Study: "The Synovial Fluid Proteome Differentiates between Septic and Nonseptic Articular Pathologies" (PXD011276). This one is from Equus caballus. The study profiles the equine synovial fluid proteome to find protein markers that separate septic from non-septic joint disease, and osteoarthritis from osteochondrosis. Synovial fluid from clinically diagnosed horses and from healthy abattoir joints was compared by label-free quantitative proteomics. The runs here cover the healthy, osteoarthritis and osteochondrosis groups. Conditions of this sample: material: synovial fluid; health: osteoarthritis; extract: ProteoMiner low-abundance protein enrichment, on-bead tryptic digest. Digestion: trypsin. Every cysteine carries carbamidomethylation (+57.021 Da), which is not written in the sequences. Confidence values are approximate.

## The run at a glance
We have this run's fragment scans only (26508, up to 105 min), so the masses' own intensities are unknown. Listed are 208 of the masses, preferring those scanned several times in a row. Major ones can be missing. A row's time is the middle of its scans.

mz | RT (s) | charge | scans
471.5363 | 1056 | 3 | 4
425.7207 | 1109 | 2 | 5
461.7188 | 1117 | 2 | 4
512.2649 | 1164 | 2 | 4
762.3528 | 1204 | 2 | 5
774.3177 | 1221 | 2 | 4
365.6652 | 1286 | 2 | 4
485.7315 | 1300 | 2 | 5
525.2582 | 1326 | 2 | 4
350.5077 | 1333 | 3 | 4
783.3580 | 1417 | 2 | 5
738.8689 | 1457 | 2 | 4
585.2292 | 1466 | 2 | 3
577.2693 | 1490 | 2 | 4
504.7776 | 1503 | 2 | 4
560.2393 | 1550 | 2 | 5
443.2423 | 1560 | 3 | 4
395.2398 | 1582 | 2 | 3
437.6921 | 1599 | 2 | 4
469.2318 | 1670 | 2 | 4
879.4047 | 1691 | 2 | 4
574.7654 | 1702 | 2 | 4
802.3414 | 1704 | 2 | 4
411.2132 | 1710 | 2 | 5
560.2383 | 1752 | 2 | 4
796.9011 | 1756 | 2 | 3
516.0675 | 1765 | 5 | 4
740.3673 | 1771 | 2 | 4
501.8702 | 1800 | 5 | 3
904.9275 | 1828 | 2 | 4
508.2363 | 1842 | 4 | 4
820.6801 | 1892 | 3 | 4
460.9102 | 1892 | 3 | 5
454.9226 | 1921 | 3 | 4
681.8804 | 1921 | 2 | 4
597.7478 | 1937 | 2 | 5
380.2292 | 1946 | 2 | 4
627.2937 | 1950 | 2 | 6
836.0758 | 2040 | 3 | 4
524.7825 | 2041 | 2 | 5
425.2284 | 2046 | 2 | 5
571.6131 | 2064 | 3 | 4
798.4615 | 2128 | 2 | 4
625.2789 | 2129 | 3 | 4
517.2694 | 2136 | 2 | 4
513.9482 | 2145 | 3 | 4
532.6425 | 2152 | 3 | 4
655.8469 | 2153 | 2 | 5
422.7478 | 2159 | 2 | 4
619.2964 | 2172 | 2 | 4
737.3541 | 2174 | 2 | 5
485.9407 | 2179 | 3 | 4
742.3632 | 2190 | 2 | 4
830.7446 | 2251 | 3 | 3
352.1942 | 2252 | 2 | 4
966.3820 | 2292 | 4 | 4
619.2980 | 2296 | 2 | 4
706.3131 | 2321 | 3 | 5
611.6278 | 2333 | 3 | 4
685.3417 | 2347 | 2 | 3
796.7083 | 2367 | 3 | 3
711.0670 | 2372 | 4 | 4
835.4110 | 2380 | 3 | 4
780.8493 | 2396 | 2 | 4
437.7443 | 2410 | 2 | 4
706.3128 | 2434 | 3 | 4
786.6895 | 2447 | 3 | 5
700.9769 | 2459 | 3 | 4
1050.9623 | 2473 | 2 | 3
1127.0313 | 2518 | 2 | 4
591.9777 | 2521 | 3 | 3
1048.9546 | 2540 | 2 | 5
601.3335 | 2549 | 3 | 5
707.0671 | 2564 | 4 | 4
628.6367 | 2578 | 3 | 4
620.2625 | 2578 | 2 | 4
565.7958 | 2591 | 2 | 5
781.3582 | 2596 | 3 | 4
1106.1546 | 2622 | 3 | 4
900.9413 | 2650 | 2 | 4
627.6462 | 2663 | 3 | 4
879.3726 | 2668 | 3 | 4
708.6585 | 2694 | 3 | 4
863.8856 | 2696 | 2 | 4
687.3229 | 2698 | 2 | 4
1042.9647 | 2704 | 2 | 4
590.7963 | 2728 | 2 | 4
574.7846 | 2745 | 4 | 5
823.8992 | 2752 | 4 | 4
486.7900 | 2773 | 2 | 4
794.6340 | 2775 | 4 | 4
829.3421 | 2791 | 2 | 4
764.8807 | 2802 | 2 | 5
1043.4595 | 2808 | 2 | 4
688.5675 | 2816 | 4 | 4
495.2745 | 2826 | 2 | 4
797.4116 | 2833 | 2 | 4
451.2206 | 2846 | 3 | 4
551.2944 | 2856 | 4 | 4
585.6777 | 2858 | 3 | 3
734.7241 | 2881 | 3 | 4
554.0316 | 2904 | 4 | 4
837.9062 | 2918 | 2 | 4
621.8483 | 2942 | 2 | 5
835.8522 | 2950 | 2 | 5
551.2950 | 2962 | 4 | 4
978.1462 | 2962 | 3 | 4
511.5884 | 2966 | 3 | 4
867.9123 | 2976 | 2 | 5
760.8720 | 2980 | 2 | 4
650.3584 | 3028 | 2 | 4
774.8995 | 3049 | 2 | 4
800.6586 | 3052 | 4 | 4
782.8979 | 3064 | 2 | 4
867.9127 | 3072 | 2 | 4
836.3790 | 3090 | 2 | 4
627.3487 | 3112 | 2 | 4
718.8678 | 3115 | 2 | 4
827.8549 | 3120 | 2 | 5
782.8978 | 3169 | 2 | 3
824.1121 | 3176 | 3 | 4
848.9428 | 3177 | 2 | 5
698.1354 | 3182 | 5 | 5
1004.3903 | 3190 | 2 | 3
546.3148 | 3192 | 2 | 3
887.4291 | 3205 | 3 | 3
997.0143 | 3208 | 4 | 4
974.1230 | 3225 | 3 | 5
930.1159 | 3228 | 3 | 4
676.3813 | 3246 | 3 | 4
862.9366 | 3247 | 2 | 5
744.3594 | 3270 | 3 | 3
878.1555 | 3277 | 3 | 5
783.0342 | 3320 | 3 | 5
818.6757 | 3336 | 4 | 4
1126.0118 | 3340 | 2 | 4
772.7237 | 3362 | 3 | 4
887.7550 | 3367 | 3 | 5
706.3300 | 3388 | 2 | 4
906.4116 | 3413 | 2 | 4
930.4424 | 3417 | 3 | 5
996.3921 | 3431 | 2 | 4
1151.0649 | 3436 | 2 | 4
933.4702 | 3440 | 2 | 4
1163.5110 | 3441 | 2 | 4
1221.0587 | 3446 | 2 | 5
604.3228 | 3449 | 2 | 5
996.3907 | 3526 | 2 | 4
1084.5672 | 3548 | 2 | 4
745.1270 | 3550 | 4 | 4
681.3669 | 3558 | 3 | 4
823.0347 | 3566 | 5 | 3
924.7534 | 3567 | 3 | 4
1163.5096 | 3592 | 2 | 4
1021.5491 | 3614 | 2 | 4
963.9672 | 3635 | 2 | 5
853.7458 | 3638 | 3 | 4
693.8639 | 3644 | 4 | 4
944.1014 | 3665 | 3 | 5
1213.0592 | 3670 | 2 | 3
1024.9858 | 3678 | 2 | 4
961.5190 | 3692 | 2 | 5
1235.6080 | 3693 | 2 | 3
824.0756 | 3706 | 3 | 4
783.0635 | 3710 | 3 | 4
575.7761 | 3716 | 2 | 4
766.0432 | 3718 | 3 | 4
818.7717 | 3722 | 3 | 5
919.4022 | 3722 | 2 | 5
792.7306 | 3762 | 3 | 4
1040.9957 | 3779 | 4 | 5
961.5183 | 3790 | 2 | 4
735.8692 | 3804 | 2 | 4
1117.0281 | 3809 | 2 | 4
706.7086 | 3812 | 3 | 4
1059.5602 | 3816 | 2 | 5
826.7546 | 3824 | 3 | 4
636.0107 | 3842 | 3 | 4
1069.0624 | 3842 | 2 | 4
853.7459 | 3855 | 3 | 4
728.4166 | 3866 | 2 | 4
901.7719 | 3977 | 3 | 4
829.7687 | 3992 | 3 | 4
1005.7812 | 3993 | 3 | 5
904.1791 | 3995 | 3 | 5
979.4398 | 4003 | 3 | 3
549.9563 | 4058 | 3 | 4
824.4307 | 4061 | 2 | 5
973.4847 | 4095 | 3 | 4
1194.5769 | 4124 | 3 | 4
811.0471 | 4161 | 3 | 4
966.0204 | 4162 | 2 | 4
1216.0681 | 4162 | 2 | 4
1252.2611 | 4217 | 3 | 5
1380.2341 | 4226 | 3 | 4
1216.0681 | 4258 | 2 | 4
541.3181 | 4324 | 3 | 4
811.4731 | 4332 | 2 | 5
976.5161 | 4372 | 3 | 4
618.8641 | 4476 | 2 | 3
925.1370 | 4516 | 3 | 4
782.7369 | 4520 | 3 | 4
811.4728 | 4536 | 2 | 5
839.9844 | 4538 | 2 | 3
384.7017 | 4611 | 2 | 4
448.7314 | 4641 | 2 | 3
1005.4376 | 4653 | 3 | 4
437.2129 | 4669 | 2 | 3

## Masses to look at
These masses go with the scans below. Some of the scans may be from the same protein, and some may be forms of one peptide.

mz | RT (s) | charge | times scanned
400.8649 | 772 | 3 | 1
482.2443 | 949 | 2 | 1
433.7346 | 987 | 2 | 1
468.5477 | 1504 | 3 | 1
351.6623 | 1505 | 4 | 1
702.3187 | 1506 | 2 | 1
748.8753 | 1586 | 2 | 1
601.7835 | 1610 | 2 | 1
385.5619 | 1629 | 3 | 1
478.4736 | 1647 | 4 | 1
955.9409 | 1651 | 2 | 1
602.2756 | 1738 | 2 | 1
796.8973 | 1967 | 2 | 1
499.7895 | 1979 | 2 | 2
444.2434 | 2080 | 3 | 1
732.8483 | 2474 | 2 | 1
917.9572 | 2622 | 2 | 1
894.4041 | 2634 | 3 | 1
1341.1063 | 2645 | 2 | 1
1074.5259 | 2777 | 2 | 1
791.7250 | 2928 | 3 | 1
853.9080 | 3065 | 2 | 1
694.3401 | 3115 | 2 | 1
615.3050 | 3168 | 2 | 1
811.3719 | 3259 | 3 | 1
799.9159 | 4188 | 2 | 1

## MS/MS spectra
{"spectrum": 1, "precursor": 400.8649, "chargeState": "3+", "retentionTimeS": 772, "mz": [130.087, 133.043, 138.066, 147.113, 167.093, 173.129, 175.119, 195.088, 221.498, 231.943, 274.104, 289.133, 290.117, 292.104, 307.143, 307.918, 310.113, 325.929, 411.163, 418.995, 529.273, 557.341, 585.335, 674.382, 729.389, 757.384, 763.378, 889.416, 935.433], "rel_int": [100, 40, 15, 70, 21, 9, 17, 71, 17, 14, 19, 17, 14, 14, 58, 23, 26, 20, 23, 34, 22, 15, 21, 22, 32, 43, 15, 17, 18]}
Assigned peaks: 147.113 is y1 +K; 307.143 is y2 +C; 195.088 is b2 +HG; 310.113 is b3 +D; 411.163 is b4 +T; 130.087 is y1-NH3; 289.133 is y2-H2O; 290.117 is y2-NH3; 292.104 is b3-H2O; 167.093 is a2; 274.104 is internal GDT; 133.043 is imm. C(cam)
Plausible peptides:
* HGDTVRVECK - 0.99

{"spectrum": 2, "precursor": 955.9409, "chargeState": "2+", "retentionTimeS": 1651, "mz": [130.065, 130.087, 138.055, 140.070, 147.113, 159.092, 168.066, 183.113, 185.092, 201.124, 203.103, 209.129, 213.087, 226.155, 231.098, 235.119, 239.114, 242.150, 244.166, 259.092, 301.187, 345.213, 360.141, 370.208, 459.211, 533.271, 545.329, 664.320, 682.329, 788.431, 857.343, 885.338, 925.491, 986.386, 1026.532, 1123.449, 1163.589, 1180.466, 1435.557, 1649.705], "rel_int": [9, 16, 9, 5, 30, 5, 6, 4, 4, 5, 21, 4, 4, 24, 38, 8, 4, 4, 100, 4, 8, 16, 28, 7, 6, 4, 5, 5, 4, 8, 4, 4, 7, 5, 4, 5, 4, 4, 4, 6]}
Assigned peaks: 147.113 is y1 +K; 244.166 is y2 +P; 345.213 is y3 +T; 545.329 is y5 +SL; 788.431 is y7 +GW; 925.491 is y8 +H; 1026.532 is y9 +T; 1163.589 is y10 +H; 231.098 is b2 +TE; 360.141 is b3 +E; 459.211 is b4 +V; 885.338 is b7 +ECH; 986.386 is b8 +T; 1123.449 is b9 +H; 1180.466 is b10 +G; 130.087 is y1-NH3; 226.155 is y2-H2O; 213.087 is b2-H2O; 1649.705 is b14-H2O; 203.103 is a2; 857.343 is a7; 183.113 is internal SL-H2O; 201.124 is internal SL; 239.114 is internal HT; 259.092 is internal EE; 159.092 is imm. W
Plausible peptides:
* TEEVECHTHGWSLTPK - 0.99

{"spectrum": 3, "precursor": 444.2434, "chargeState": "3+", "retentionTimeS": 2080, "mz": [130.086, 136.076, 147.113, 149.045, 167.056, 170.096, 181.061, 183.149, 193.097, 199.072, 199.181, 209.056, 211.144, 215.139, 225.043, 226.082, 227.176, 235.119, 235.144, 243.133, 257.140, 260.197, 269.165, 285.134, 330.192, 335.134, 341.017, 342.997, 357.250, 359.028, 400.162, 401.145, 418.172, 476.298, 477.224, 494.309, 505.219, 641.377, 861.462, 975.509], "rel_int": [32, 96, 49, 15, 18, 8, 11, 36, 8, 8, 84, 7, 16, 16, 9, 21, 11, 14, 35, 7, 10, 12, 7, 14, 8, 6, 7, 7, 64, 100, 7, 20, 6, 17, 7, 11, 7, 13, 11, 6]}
Assigned peaks: 147.113 is y1 +K; 260.197 is y2 +I; 357.250 is y3 +P; 494.309 is y4 +H; 641.377 is y5 +F; 861.462 is y7 +GY; 975.509 is y8 +N; 227.176 is b2 +LI; 130.086 is y1-NH3; 476.298 is y4-H2O; 199.181 is a2; 183.149 is internal PI-CO; 211.144 is internal PI; 215.139 is internal IE-CO; 235.119 is internal HP; 243.133 is internal IE; 257.140 is internal FH-CO; 285.134 is internal FH; 335.134 is internal NGY; 505.219 is internal GYFH; 136.076 is imm. Y
Plausible peptides:
* LIENGYFHPIK - 0.99

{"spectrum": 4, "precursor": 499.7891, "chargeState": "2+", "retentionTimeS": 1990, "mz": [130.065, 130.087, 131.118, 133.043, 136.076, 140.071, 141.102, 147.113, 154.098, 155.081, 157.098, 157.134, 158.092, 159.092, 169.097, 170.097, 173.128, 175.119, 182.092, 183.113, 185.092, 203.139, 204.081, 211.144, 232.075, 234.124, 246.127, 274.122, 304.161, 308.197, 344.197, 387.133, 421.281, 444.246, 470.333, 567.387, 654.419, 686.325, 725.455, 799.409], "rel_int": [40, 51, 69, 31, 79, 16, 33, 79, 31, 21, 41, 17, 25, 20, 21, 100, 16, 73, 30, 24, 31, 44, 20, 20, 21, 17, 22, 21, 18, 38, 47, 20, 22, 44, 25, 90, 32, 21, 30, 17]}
Assigned peaks: 147.113 is y1 +K; 470.333 is y4 +PLI; 567.387 is y5 +P; 654.419 is y6 +S; 725.455 is y7 +A; 274.122 is b2 +IC; 130.087 is y1-NH3; 246.127 is a2; 308.197 is internal PPL; 421.281 is internal PPLI; 133.043 is imm. C(cam)
Plausible peptides:
* ICASPPLIK - 0.99

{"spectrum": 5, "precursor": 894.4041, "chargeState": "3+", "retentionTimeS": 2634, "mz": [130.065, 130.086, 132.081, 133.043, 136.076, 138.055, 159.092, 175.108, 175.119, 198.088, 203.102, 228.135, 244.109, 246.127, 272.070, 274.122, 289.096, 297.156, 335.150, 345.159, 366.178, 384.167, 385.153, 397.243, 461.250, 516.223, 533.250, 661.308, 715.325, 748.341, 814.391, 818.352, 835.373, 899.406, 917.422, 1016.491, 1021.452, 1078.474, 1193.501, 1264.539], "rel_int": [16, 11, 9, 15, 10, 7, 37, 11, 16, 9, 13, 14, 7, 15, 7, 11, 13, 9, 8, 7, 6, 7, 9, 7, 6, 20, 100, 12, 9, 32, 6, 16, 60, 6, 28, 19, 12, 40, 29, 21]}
Assigned peaks: 175.119 is y1 +R; 335.150 is y2 +C; 533.250 is y4 +PT; 661.308 is y5 +Q; 748.341 is y6 +S; 835.373 is y7 +S; 1021.452 is y8 +W; 1078.474 is y9 +G; 1193.501 is y10 +D; 1264.539 is y11 +A; 203.102 is b2 +TT; 345.159 is b7 2+; 818.352 is b8 +E; 917.422 is b9 +V; 1016.491 is b10 +V; 516.223 is y4-NH3; 899.406 is b9-H2O; 175.108 is a2; 228.135 is internal VQ; 244.109 is internal GW; 246.127 is internal CL-CO; 274.122 is internal CL; 289.096 is internal QC; 133.043 is imm. C(cam); 159.092 is imm. W
Plausible peptides:
* TTGGKDEEVVQCLADGWSSQPTCR - 0.99

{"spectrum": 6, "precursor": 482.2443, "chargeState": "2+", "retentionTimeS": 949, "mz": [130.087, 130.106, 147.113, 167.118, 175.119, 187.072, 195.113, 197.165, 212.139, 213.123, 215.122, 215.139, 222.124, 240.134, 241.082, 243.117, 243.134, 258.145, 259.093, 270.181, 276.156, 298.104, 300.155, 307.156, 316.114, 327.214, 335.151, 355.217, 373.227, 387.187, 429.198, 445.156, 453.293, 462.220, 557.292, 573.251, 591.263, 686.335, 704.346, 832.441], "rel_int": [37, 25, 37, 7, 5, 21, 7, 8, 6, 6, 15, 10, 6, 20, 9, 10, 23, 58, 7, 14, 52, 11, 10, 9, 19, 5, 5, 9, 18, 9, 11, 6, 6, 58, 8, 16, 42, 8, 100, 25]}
Assigned peaks: 147.113 is y1 +K; 276.156 is y2 +E; 462.220 is y4 +GE; 591.263 is y5 +E; 704.346 is y6 +L; 832.441 is y7 +K; 373.227 is b3 +MKL; 130.087 is y1-NH3; 258.145 is y2-H2O; 387.187 is y3-H2O; 573.251 is y5-H2O; 686.335 is y6-H2O; 243.117 is b2-NH3; 355.217 is b3-H2O; 187.072 is internal EG; 215.139 is internal LE-CO; 241.082 is internal EE-H2O; 243.134 is internal LE; 259.093 is internal EE; 298.104 is internal EGE-H2O; 300.155 is internal LEG; 316.114 is internal EGE; 429.198 is internal LEGE; 445.156 is internal EGEE
Plausible peptides:
* MKLEGEEK - 0.99

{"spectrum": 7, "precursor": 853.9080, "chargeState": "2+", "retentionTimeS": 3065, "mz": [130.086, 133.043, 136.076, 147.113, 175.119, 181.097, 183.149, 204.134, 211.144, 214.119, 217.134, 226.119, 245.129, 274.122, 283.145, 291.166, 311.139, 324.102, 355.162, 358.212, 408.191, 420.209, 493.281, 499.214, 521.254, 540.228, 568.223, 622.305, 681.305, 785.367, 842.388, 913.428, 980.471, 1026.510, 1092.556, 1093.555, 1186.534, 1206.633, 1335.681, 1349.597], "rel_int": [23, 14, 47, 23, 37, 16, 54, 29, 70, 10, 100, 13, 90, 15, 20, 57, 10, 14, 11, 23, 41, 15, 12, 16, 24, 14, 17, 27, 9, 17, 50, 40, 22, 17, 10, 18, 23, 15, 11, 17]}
Assigned peaks: 147.113 is y1 +K; 204.134 is y2 +G; 291.166 is y3 +S; 420.209 is y4 +E; 521.254 is y5 +T; 622.305 is y6 +T; 785.367 is y7 +Y; 842.388 is y8 +G; 913.428 is y9 +A; 1026.510 is y10 +L; 1186.534 is y11 +C; 1349.597 is y12 +Y; 211.144 is b2 +LP; 358.212 is b3 +F; 681.305 is b5 +YC; 130.086 is y1-NH3; 183.149 is a2; 217.134 is internal PF-CO; 245.129 is internal PF; 274.122 is internal CL; 283.145 is internal FY-CO; 311.139 is internal FY; 324.102 is internal YC; 408.191 is internal PFY; 568.223 is internal PFYC; 133.043 is imm. C(cam); 136.076 is imm. Y
Plausible peptides:
* LPFYCLAGYTTESGK - 0.99

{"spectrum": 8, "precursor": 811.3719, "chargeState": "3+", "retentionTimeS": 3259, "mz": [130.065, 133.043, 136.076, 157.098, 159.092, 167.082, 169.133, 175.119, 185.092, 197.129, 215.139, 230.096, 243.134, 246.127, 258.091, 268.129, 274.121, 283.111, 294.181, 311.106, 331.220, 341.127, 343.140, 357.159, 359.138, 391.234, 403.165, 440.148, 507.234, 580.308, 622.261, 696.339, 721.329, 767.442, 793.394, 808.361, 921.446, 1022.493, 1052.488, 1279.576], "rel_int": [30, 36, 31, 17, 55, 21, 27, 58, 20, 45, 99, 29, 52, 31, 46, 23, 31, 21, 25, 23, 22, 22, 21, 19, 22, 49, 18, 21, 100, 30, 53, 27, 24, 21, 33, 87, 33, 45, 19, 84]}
Assigned peaks: 175.119 is y1 +R; 507.234 is y4 +SMN; 622.261 is y5 +D; 721.329 is y6 +V; 808.361 is y7 +S; 921.446 is y8 +L; 1022.493 is y9 +T; 1279.576 is y11 +PC; 274.121 is b2 +WS; 343.140 is b3-H2O; 246.127 is a2; 157.098 is internal SP-CO; 167.082 is internal SP-H2O; 169.133 is internal PV-CO; 185.092 is internal SP; 197.129 is internal PV; 215.139 is internal TL; 230.096 is internal PC-CO; 243.134 is internal LE; 258.091 is internal PC; 294.181 is internal PPV; 341.127 is internal PCT-H2O; 357.159 is internal PVC; 359.138 is internal PCT; 391.234 is internal PPPV; 403.165 is internal CLE; 696.339 is internal PPVCLE; 133.043 is imm. C(cam); 159.092 is imm. W
Plausible peptides:
* WSSPPPVCLEPCTLSVDSMNR - 0.90

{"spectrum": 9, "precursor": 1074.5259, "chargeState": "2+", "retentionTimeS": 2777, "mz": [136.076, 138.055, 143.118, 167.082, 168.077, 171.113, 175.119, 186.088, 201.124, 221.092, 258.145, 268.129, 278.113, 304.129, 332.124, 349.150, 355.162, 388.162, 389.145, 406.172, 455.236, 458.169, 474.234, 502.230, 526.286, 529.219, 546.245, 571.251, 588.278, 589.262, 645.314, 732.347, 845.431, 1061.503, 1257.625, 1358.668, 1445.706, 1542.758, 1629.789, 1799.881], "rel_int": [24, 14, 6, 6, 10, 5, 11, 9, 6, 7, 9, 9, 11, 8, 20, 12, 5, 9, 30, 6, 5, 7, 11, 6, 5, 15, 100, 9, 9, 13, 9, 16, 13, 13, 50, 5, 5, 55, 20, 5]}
Assigned peaks: 175.119 is y1 +R; 546.245 is y4 +PCN; 645.314 is y5 +V; 732.347 is y6 +S; 845.431 is y7 +L; 1061.503 is y9 +SE; 1257.625 is y11 +PV; 1358.668 is y12 +T; 1445.706 is y13 +S; 1542.758 is y14 +P; 1629.789 is y15 +S; 1799.881 is y17 +GL; 186.088 is b2 +QG; 349.150 is b3 +Y; 406.172 is b4 +G; 529.219 is y4-NH3; 168.077 is b2-H2O; 332.124 is b3-NH3; 388.162 is b4-H2O; 389.145 is b4-NH3; 502.230 is b5-NH3; 588.278 is b6-H2O; 589.262 is b6-NH3; 143.118 is internal GL-CO; 171.113 is internal GL; 201.124 is internal LS; 221.092 is internal GY; 258.145 is internal GLS; 278.113 is internal GYG; 526.286 is internal PVSEL; 136.076 is imm. Y
Plausible peptides:
* QGYGLSPSTPVSELSVPCNR - 0.99

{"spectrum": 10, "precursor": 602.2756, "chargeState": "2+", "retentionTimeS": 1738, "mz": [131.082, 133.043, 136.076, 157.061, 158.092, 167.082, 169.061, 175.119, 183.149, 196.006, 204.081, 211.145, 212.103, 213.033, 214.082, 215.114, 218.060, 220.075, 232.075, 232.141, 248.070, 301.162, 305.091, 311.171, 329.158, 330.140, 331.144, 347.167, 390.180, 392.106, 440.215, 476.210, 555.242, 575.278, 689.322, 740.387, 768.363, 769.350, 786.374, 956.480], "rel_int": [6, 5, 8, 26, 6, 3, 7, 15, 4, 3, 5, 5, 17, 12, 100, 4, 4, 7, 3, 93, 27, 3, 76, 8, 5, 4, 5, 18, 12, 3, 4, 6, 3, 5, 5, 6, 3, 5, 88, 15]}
Assigned peaks: 175.119 is y1 +R; 232.141 is y2 +G; 347.167 is y3 +N(+0.98); 476.210 is y4 +E; 575.278 is y5 +V; 689.322 is y6 +N; 786.374 is y7 +P; 956.480 is y9 +GL; 248.070 is b2 +SC; 305.091 is b3 +G; 158.092 is y1-NH3; 215.114 is y2-NH3; 329.158 is y3-H2O; 330.140 is y3-NH3; 768.363 is y7-H2O; 769.350 is y7-NH3; 220.075 is a2; 183.149 is internal LP-CO; 211.145 is internal LP; 212.103 is internal PN; 218.060 is internal CG; 311.171 is internal PNV; 331.144 is internal CGL; 440.215 is internal PNVE; 555.242 is internal PNVEN(+0.98); 133.043 is imm. C(cam)
Plausible peptides:
* SCGLPNVEN(+0.98)GR - 0.99

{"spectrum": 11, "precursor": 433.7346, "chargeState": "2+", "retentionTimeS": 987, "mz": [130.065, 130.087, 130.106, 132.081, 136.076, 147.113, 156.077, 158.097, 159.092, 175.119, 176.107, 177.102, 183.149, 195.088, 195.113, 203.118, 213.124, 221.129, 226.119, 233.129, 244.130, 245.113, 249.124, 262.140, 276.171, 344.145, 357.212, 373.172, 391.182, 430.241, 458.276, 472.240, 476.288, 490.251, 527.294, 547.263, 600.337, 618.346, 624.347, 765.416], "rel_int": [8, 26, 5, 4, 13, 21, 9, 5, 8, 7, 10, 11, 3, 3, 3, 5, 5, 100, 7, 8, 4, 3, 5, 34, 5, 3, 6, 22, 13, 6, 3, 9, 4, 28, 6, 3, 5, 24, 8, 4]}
Assigned peaks: 147.113 is y1 +K; 262.140 is y2 +D; 391.182 is y3 +E; 490.251 is y4 +V; 618.346 is y5 +K; 765.416 is y6 +F; 249.124 is b2 +TF; 476.288 is b4 +KV; 130.087 is y1-NH3; 244.130 is y2-H2O; 245.113 is y2-NH3; 373.172 is y3-H2O; 472.240 is y4-H2O; 600.337 is y5-H2O; 458.276 is b4-H2O; 221.129 is a2; 276.171 is internal FK; 344.145 is internal VED; 357.212 is internal KVE
Plausible peptides:
* TFKVEDK - 0.99

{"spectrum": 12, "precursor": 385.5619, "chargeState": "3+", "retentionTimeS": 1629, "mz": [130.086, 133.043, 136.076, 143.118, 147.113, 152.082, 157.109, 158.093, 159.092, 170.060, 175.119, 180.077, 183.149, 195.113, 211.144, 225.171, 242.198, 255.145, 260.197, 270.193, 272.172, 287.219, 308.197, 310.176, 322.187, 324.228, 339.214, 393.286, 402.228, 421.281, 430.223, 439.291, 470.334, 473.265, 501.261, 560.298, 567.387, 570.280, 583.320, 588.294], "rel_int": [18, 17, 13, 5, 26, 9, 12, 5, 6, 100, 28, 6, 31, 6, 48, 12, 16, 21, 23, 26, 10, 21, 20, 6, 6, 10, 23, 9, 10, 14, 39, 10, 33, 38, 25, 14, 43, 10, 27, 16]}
Against scan 4, the neutral mass is about 156.10 Da heavier. Shared peaks include scan 4's y1, y4 and y5. Moved by the same mass: scan 4's b2 to 430.223 (b3 here).
Assigned peaks: 147.113 is y1 +K; 260.197 is y2 +I; 470.334 is y4 +PL; 567.387 is y5 +P; 270.193 is b2 +RI; 430.223 is b3 +C; 501.261 is b4 +A; 588.294 is b5 +S; 130.086 is y1-NH3; 570.280 is b5-H2O; 242.198 is a2; 402.228 is a3; 473.265 is a4; 560.298 is a5; 308.197 is internal PPL; 324.228 is internal PLI; 421.281 is internal PPLI; 133.043 is imm. C(cam)
Plausible peptides:
* RICASPPLIK - 0.99

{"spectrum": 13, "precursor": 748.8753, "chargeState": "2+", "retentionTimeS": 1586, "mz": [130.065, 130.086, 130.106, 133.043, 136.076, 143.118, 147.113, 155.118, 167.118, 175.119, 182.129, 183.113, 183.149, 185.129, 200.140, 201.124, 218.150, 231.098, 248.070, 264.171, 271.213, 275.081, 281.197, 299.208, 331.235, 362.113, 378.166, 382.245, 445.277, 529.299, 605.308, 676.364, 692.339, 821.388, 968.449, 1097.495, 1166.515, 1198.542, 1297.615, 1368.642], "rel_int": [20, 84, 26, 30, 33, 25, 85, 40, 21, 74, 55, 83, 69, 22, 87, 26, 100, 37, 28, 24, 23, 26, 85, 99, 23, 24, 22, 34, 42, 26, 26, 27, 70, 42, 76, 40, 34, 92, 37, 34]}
Assigned peaks: 147.113 is y1 +K; 218.150 is y2 +A; 331.235 is y3 +L; 445.277 is y4 +N; 605.308 is y5 +C; 692.339 is y6 +S; 821.388 is y7 +E; 968.449 is y8 +F; 1097.495 is y9 +E; 1198.542 is y10 +T; 1297.615 is y11 +V; 1368.642 is y12 +A; 200.140 is b2 +KA; 299.208 is b3 +V; 529.299 is b5 +TE; 676.364 is b6 +F; 1166.515 is b10; 130.086 is y1-NH3; 201.124 is y2-NH3; 182.129 is b2-H2O; 183.113 is b2-NH3; 281.197 is b3-H2O; 382.245 is b4-H2O; 271.213 is a3; 185.129 is internal LA; 231.098 is internal TE; 248.070 is internal SC; 275.081 is internal CN; 362.113 is internal SCN; 378.166 is internal TEF; 133.043 is imm. C(cam)
Plausible peptides:
* KAVTEFESCNLAK - 0.99

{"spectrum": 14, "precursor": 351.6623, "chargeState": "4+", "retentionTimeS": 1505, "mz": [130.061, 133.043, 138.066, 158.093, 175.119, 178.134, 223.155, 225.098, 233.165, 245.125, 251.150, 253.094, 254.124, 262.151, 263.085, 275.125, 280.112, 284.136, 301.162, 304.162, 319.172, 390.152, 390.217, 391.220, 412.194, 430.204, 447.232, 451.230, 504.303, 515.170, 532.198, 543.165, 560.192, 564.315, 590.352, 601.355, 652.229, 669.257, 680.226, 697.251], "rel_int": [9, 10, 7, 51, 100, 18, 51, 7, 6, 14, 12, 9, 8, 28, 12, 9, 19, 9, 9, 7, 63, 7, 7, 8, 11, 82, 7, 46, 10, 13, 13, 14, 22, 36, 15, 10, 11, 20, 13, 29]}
Assigned peaks: 175.119 is y1 +R; 262.151 is y2 +S; 319.172 is y3 +G; 447.232 is y4 +Q; 560.192 is b4; 697.251 is b5 +H; 158.093 is y1-NH3; 245.125 is y2-NH3; 301.162 is y3-H2O; 430.204 is y4-NH3; 133.043 is a1; 280.112 is a2; 532.198 is a4; 669.257 is a5; 225.098 is internal DH-CO; 253.094 is internal DH; 275.125 is internal HH; 390.152 is internal DHH
Plausible peptides:
* CFDHHFLQGSR - 0.99

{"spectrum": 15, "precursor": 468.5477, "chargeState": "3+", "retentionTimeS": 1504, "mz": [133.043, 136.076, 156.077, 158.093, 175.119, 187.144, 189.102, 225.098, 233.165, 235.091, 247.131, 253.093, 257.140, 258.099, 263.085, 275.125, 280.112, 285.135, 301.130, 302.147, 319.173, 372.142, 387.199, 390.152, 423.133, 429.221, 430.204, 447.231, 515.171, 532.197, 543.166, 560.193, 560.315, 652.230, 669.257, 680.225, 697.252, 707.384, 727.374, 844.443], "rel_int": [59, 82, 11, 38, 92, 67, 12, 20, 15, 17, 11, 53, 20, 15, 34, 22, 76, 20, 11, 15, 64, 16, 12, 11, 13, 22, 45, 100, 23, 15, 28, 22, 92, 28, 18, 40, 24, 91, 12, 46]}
Same neutral mass as scan 14, at another charge and at about the same time. Recurring here: scan 14's b4, b5, y1, y3 and y4.
Assigned peaks: 175.119 is y1 +R; 319.173 is y3 +GS; 447.231 is y4 +Q; 560.315 is y5 +L; 707.384 is y6 +F; 844.443 is y7 +H; 423.133 is b3 +CFD; 560.193 is b4 +H; 697.252 is b5 +H; 158.093 is y1-NH3; 302.147 is y3-NH3; 429.221 is y4-H2O; 430.204 is y4-NH3; 133.043 is a1; 280.112 is a2; 532.197 is a4; 669.257 is a5; 225.098 is internal DH-CO; 247.131 is internal HH-CO; 253.093 is internal DH; 257.140 is internal HF-CO; 275.125 is internal HH; 285.135 is internal HF; 390.152 is internal DHH
Plausible peptides:
* CFDHHFLQGSR - 0.99

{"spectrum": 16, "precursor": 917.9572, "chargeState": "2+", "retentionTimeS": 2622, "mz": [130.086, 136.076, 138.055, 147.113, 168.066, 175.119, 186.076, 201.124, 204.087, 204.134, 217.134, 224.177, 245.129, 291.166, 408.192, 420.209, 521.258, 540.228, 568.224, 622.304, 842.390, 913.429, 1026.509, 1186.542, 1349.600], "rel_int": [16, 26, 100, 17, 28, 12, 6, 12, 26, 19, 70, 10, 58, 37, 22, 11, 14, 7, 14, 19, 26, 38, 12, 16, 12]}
Relative to scan 7, this peptide measures about 128.10 Da heavier. The peaks in common include that scan's y4, y5, y6, y8, y9, y10, y11 and y12.
Assigned peaks: 147.113 is y1 +K; 204.134 is y2 +G; 291.166 is y3 +S; 420.209 is y4 +E; 521.258 is y5 +T; 622.304 is y6 +T; 842.390 is y8 +GY; 913.429 is y9 +A; 1026.509 is y10 +L; 1186.542 is y11 +C; 1349.600 is y12 +Y; 130.086 is y1-NH3; 224.177 is b2-H2O; 217.134 is internal PF-CO; 245.129 is internal PF; 408.192 is internal PFY; 568.224 is internal PFYC; 136.076 is imm. Y
Plausible peptides:
* KLPFYCLAGYTTESGK - 0.99

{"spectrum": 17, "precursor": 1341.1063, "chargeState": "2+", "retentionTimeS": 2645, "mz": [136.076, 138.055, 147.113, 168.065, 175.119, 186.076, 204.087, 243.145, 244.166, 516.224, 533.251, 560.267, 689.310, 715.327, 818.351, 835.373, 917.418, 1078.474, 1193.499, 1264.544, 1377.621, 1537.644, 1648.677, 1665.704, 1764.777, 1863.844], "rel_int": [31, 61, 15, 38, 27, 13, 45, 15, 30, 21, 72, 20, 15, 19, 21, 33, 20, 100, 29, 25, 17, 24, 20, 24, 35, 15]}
Same neutral mass as scan 5, in a different charge state and at about the same time. Recurring here: that scan's b8, b9, y1, y4, y7, y9, y10 and y11.
Assigned peaks: 175.119 is y1 +R; 533.251 is y4 +PTC; 835.373 is y7 +SSQ; 1078.474 is y9 +GW; 1193.499 is y10 +D; 1264.544 is y11 +A; 1377.621 is y12 +L; 1537.644 is y13 +C; 1665.704 is y14 +Q; 1764.777 is y15 +V; 1863.844 is y16 +V; 560.267 is b6; 689.310 is b7 +E; 818.351 is b8 +E; 917.418 is b9 +V; 516.224 is y4-NH3; 1648.677 is y14-NH3; 243.145 is internal GGK
Plausible peptides:
* TTGGKDEEVVQCLADGWSSQPTCR - 0.99

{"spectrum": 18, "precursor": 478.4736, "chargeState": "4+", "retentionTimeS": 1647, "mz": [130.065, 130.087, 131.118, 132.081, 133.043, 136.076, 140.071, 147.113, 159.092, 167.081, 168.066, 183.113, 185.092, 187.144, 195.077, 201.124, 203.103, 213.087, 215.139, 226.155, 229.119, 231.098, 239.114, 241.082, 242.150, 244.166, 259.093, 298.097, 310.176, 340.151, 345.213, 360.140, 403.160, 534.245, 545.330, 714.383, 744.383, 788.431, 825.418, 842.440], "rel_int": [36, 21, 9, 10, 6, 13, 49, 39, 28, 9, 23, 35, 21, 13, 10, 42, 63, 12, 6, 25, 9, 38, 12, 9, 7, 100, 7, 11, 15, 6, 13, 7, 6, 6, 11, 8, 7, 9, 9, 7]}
The same neutral mass as scan 2, at another charge and at about the same time. Shared peaks include that scan's b2, b3, y1, y2, y3, y5 and y7.
Assigned peaks: 147.113 is y1 +K; 244.166 is y2 +P; 345.213 is y3 +T; 545.330 is y5 +SL; 788.431 is y7 +GW; 231.098 is b2 +TE; 360.140 is b3 +E; 130.087 is y1-NH3; 226.155 is y2-H2O; 714.383 is y6-NH3; 213.087 is b2-H2O; 203.103 is a2; 183.113 is internal SL-H2O; 187.144 is internal LT-CO; 201.124 is internal SL; 215.139 is internal LT; 229.119 is internal EV; 239.114 is internal HT; 241.082 is internal EE-H2O; 259.093 is internal EE; 298.097 is internal CH; 133.043 is imm. C(cam); 159.092 is imm. W
Plausible peptides:
* TEEVECHTHGWSLTPK - 0.90

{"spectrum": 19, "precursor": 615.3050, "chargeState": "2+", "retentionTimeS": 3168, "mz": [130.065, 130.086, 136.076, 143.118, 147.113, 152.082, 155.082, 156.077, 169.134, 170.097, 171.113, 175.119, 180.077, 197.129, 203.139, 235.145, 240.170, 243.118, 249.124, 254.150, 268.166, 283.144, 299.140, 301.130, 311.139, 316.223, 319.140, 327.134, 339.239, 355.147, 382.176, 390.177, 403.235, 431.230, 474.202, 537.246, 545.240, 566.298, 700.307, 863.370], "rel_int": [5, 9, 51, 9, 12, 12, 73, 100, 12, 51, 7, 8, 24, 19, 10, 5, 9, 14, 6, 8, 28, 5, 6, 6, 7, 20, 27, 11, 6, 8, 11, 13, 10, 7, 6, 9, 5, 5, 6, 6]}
Assigned peaks: 156.077 is y1 +H; 319.140 is y2 +Y; 390.177 is y3 +A; 537.246 is y4 +F; 700.307 is y5 +Y; 863.370 is y6 +Y; 197.129 is b2 +VP; 254.150 is b3 +G; 301.130 is y2-H2O; 169.134 is a2; 268.166 is internal PGL; 382.176 is internal YFA; 431.230 is internal PGLY; 474.202 is internal YYF; 545.240 is internal YYFA; 136.076 is imm. Y
Plausible peptides:
* VPGLYYFAYH - 0.99

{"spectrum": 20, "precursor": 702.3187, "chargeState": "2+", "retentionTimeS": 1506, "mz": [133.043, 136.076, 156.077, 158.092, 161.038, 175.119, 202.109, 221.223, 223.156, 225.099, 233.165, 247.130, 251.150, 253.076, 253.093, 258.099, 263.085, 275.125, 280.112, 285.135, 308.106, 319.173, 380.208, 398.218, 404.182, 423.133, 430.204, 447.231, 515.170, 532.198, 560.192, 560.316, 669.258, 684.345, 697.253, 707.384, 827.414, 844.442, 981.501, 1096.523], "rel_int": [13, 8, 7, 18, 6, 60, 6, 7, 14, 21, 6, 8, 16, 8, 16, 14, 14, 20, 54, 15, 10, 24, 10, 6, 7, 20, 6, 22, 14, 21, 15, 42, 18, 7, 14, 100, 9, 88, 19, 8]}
Same neutral mass as scan 15, at another charge and at about the same time. The peaks in common include that scan's b4, b5, y1, y3, y4, y5, y6 and y7.
Assigned peaks: 175.119 is y1 +R; 319.173 is y3 +GS; 447.231 is y4 +Q; 560.316 is y5 +L; 707.384 is y6 +F; 844.442 is y7 +H; 981.501 is y8 +H; 1096.523 is y9 +D; 308.106 is b2 +CF; 423.133 is b3 +D; 560.192 is b4 +H; 697.253 is b5 +H; 158.092 is y1-NH3; 430.204 is y4-NH3; 827.414 is y7-NH3; 133.043 is a1; 280.112 is a2; 532.198 is a4; 669.258 is a5; 225.099 is internal DH-CO; 247.130 is internal HH-CO; 253.093 is internal DH; 275.125 is internal HH; 285.135 is internal HF; 398.218 is internal HFL
Plausible peptides:
* CFDHHFLQGSR - 0.99

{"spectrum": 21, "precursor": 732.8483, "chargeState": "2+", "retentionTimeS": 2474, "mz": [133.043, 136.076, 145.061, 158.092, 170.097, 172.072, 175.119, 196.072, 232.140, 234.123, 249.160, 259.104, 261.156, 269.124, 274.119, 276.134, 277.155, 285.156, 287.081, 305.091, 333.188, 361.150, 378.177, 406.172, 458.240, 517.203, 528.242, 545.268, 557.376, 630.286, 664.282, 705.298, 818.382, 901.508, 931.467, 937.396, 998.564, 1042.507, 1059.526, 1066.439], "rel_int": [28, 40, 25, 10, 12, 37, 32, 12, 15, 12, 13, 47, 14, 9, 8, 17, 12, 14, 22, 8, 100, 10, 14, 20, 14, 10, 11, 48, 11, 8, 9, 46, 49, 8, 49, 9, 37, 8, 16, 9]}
Assigned peaks: 175.119 is y1 +R; 333.188 is y3 +GT; 545.268 is y5 +PD; 705.298 is y6 +C; 818.382 is y7 +L; 931.467 is y8 +L; 1059.526 is y9 +Q; 145.061 is b2 +SG; 259.104 is b3 +N; 406.172 is b4 +F; 158.092 is y1-NH3; 528.242 is y5-NH3; 1042.507 is y9-NH3; 517.203 is b5-NH3; 630.286 is b6-NH3; 378.177 is a4; 172.072 is internal GN; 276.134 is internal FQ; 133.043 is imm. C(cam)
Plausible peptides:
* SGNFQLLCPDGTR - 0.99

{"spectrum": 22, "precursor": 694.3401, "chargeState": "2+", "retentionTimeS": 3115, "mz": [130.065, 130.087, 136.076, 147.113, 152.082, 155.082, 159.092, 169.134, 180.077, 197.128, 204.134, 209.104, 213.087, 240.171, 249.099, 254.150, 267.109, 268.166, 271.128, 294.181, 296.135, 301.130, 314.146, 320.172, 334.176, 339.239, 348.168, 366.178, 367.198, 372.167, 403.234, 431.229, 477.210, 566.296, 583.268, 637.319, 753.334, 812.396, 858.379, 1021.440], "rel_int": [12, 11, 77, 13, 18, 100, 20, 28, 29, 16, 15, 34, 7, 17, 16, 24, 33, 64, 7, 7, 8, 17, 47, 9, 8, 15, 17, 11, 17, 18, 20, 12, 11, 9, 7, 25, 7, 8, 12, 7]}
Compared with scan 19, this peptide measures about 158.07 Da heavier. Recurring here: that scan's b2 and b3. Moved by the same mass: that scan's y1 to 314.146 (y3 here), y2 to 477.210 (y4 here), y5 to 858.379 (y7 here), y6 to 1021.440 (y8 here).
Assigned peaks: 314.146 is y3 +HAS; 477.210 is y4 +Y; 858.379 is y7 +YFA; 1021.440 is y8 +Y; 197.128 is b2 +VP; 254.150 is b3 +G; 296.135 is y3-H2O; 169.134 is a2; 268.166 is internal PGL; 334.176 is internal GLY; 372.167 is internal AYH; 431.229 is internal PGLY; 136.076 is imm. Y
Plausible peptides:
* VPGLYYFAYHAS - 0.99

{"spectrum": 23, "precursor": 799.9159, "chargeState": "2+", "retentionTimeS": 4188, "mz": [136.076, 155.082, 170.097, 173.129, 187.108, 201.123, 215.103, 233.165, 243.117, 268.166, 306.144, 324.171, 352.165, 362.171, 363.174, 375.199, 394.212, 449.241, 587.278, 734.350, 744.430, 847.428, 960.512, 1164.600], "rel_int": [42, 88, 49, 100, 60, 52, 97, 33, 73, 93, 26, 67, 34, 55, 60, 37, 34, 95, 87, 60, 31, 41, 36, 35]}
Assigned peaks: 375.199 is y3 +REA; 587.278 is y5 +PD; 734.350 is y6 +F; 847.428 is y7 +L; 960.512 is y8 +L; 1164.600 is y10 +GF; 201.123 is b2 +SI; 173.129 is a2
Plausible peptides:
* SIFSGFLLFPDREA - 0.99

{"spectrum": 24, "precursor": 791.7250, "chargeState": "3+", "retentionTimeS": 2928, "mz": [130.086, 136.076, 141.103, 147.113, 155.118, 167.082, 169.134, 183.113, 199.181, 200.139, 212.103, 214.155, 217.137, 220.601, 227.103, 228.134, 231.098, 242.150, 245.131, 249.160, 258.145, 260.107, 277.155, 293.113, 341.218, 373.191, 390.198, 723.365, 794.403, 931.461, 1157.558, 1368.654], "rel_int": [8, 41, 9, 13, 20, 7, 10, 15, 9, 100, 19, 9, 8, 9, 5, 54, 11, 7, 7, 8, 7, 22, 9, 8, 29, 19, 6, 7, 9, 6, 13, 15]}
Assigned peaks: 147.113 is y1 +K; 390.198 is y3 +NE; 723.365 is y6 +GYL; 794.403 is y7 +A; 931.461 is y8 +H; 1157.558 is y10 +PE; 1368.654 is y12 +PN; 228.134 is b2 +NI; 341.218 is b3 +L; 130.086 is y1-NH3; 258.145 is y2-H2O; 200.139 is a2; 212.103 is internal PN; 214.155 is internal QL-CO; 217.137 is internal LM-CO; 227.103 is internal EP; 242.150 is internal QL; 245.131 is internal LM; 249.160 is internal LY-CO; 260.107 is internal MQ; 277.155 is internal LY; 293.113 is internal YE; 373.191 is internal LMQ; 136.076 is imm. Y
Plausible peptides:
* NILMQLYEPNPEHAGYLNEK - 0.90

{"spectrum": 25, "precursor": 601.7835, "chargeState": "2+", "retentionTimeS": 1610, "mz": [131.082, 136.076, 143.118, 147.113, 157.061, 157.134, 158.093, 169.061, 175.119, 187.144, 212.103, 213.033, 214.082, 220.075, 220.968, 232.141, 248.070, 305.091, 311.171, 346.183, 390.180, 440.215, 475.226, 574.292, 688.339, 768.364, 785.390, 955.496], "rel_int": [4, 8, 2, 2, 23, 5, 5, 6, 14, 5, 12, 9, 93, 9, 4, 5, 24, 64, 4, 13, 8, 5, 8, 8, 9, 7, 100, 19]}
Relative to scan 10, this peptide measures about 0.98 Da lighter. Recurring here: that scan's b2, b3, y1 and y2. Moved by the same mass: scan 10's y3 to 346.183, y4 to 475.226, y5 to 574.292, y6 to 688.339, y7 to 785.390.
Assigned peaks: 175.119 is y1 +R; 232.141 is y2 +G; 346.183 is y3 +N; 475.226 is y4 +E; 574.292 is y5 +V; 688.339 is y6 +N; 785.390 is y7 +P; 955.496 is y9 +GL; 248.070 is b2 +SC; 305.091 is b3 +G; 158.093 is y1-NH3; 768.364 is y7-NH3; 220.075 is a2; 212.103 is internal PN; 311.171 is internal PNV; 440.215 is internal PNVE
Plausible peptides:
* SCGLPNVENGR - 0.99

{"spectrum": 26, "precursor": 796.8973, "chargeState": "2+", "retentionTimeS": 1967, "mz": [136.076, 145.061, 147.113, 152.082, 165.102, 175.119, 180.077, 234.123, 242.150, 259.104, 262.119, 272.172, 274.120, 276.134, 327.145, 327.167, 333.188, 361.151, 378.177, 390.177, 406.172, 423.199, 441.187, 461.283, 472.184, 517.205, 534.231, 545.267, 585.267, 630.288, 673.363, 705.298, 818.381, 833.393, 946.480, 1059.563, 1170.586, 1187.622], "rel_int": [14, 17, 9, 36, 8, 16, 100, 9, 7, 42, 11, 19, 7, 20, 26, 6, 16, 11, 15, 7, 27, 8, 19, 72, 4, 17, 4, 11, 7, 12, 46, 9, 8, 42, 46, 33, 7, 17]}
Against scan 21, this peptide measures about 128.10 Da heavier. Recurring here: that scan's b2, b3 and b4. Moved by the same mass: scan 21's y3 to 461.283 (y4 here), y5 to 673.363 (y6 here), y6 to 833.393 (y7 here), y7 to 946.480 (y8 here), y8 to 1059.563 (y9 here).
Assigned peaks: 147.113 is y1 +K; 461.283 is y4 +GTR; 673.363 is y6 +PD; 833.393 is y7 +C; 946.480 is y8 +L; 1059.563 is y9 +L; 1187.622 is y10 +Q; 145.061 is b2 +SG; 259.104 is b3 +N; 406.172 is b4 +F; 534.231 is b5 +Q; 1170.586 is y10-NH3; 517.205 is b5-NH3; 630.288 is b6-NH3; 378.177 is a4; 234.123 is internal NF-CO; 242.150 is internal QL; 262.119 is internal NF; 274.120 is internal LC; 276.134 is internal FQ; 390.177 is internal NFQ
Plausible peptides:
* SGNFQLLCPDGTRK - 0.99

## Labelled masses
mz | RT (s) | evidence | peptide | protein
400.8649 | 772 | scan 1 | HGDTVRVECK | F13B
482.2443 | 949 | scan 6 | MKLEGEEK | ITIH1
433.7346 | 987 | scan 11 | TFKVEDK | F13B
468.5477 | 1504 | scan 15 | CFDHHFLQGSR | F13B
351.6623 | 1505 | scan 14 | CFDHHFLQGSR | F13B
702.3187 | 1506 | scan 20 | CFDHHFLQGSR | F13B
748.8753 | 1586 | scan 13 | KAVTEFESCNLAK | Transferrin (O97966)
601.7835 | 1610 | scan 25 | SCGLPNVENGR | F13B
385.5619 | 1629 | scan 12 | RICASPPLIK | F13B
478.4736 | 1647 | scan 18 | TEEVECHTHGWSLTPK | F13B
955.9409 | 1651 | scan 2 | TEEVECHTHGWSLTPK | F13B
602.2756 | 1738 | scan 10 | SCGLPNVEN(+0.98)GR | F13B
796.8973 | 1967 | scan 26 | SGNFQLLCPDGTRK | Transferrin (O97966)
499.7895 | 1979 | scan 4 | ICASPPLIK | F13B
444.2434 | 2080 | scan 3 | LIENGYFHPIK | F13B
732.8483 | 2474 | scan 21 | SGNFQLLCPDGTR | Transferrin (O97966)
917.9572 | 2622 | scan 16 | KLPFYCLAGYTTESGK | F13B
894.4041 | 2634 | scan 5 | TTGGKDEEVVQCLADGWSSQPTCR | F13B
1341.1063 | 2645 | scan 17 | TTGGKDEEVVQCLADGWSSQPTCR | F13B
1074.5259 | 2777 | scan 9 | QGYGLSPSTPVSELSVPCNR | F13B
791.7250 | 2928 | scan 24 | NILMQLYEPNPEHAGYLNEK | SPARCL1
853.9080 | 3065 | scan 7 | LPFYCLAGYTTESGK | F13B
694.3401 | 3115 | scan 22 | VPGLYYFAYHAS | C1QB
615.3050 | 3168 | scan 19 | VPGLYYFAYH | C1QB
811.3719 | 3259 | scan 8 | WSSPPPVCLEPCTLSVDSMNR | F13B
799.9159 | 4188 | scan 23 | SIFSGFLLFPDREA | C1QB

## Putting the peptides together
- Scans 1, 2, 3, 4, 5, 7, 8, 9, 10, 11, 12, 14, 15, 16, 17, 18, 20 and 25: 13 peptides of Coagulation factor XIII B chain (F13B, A0A9L0S2P1). These scans cover residues 78-88, 108-123, 178-201, 223-229, 246-261, 272-282, 348-357, 498-518, 543-562, 577-586 and 608-618 of its 727 residues.
- Scans 13, 21 and 26: 3 peptides of Transferrin (O97966). These scans cover residues 12-37 of its 61 residues.
- Scans 19, 22 and 23: 3 peptides of Adiponectin A (C1QB, F7BUV8). These scans cover residues 163-174 and 239-252 of its 252 residues.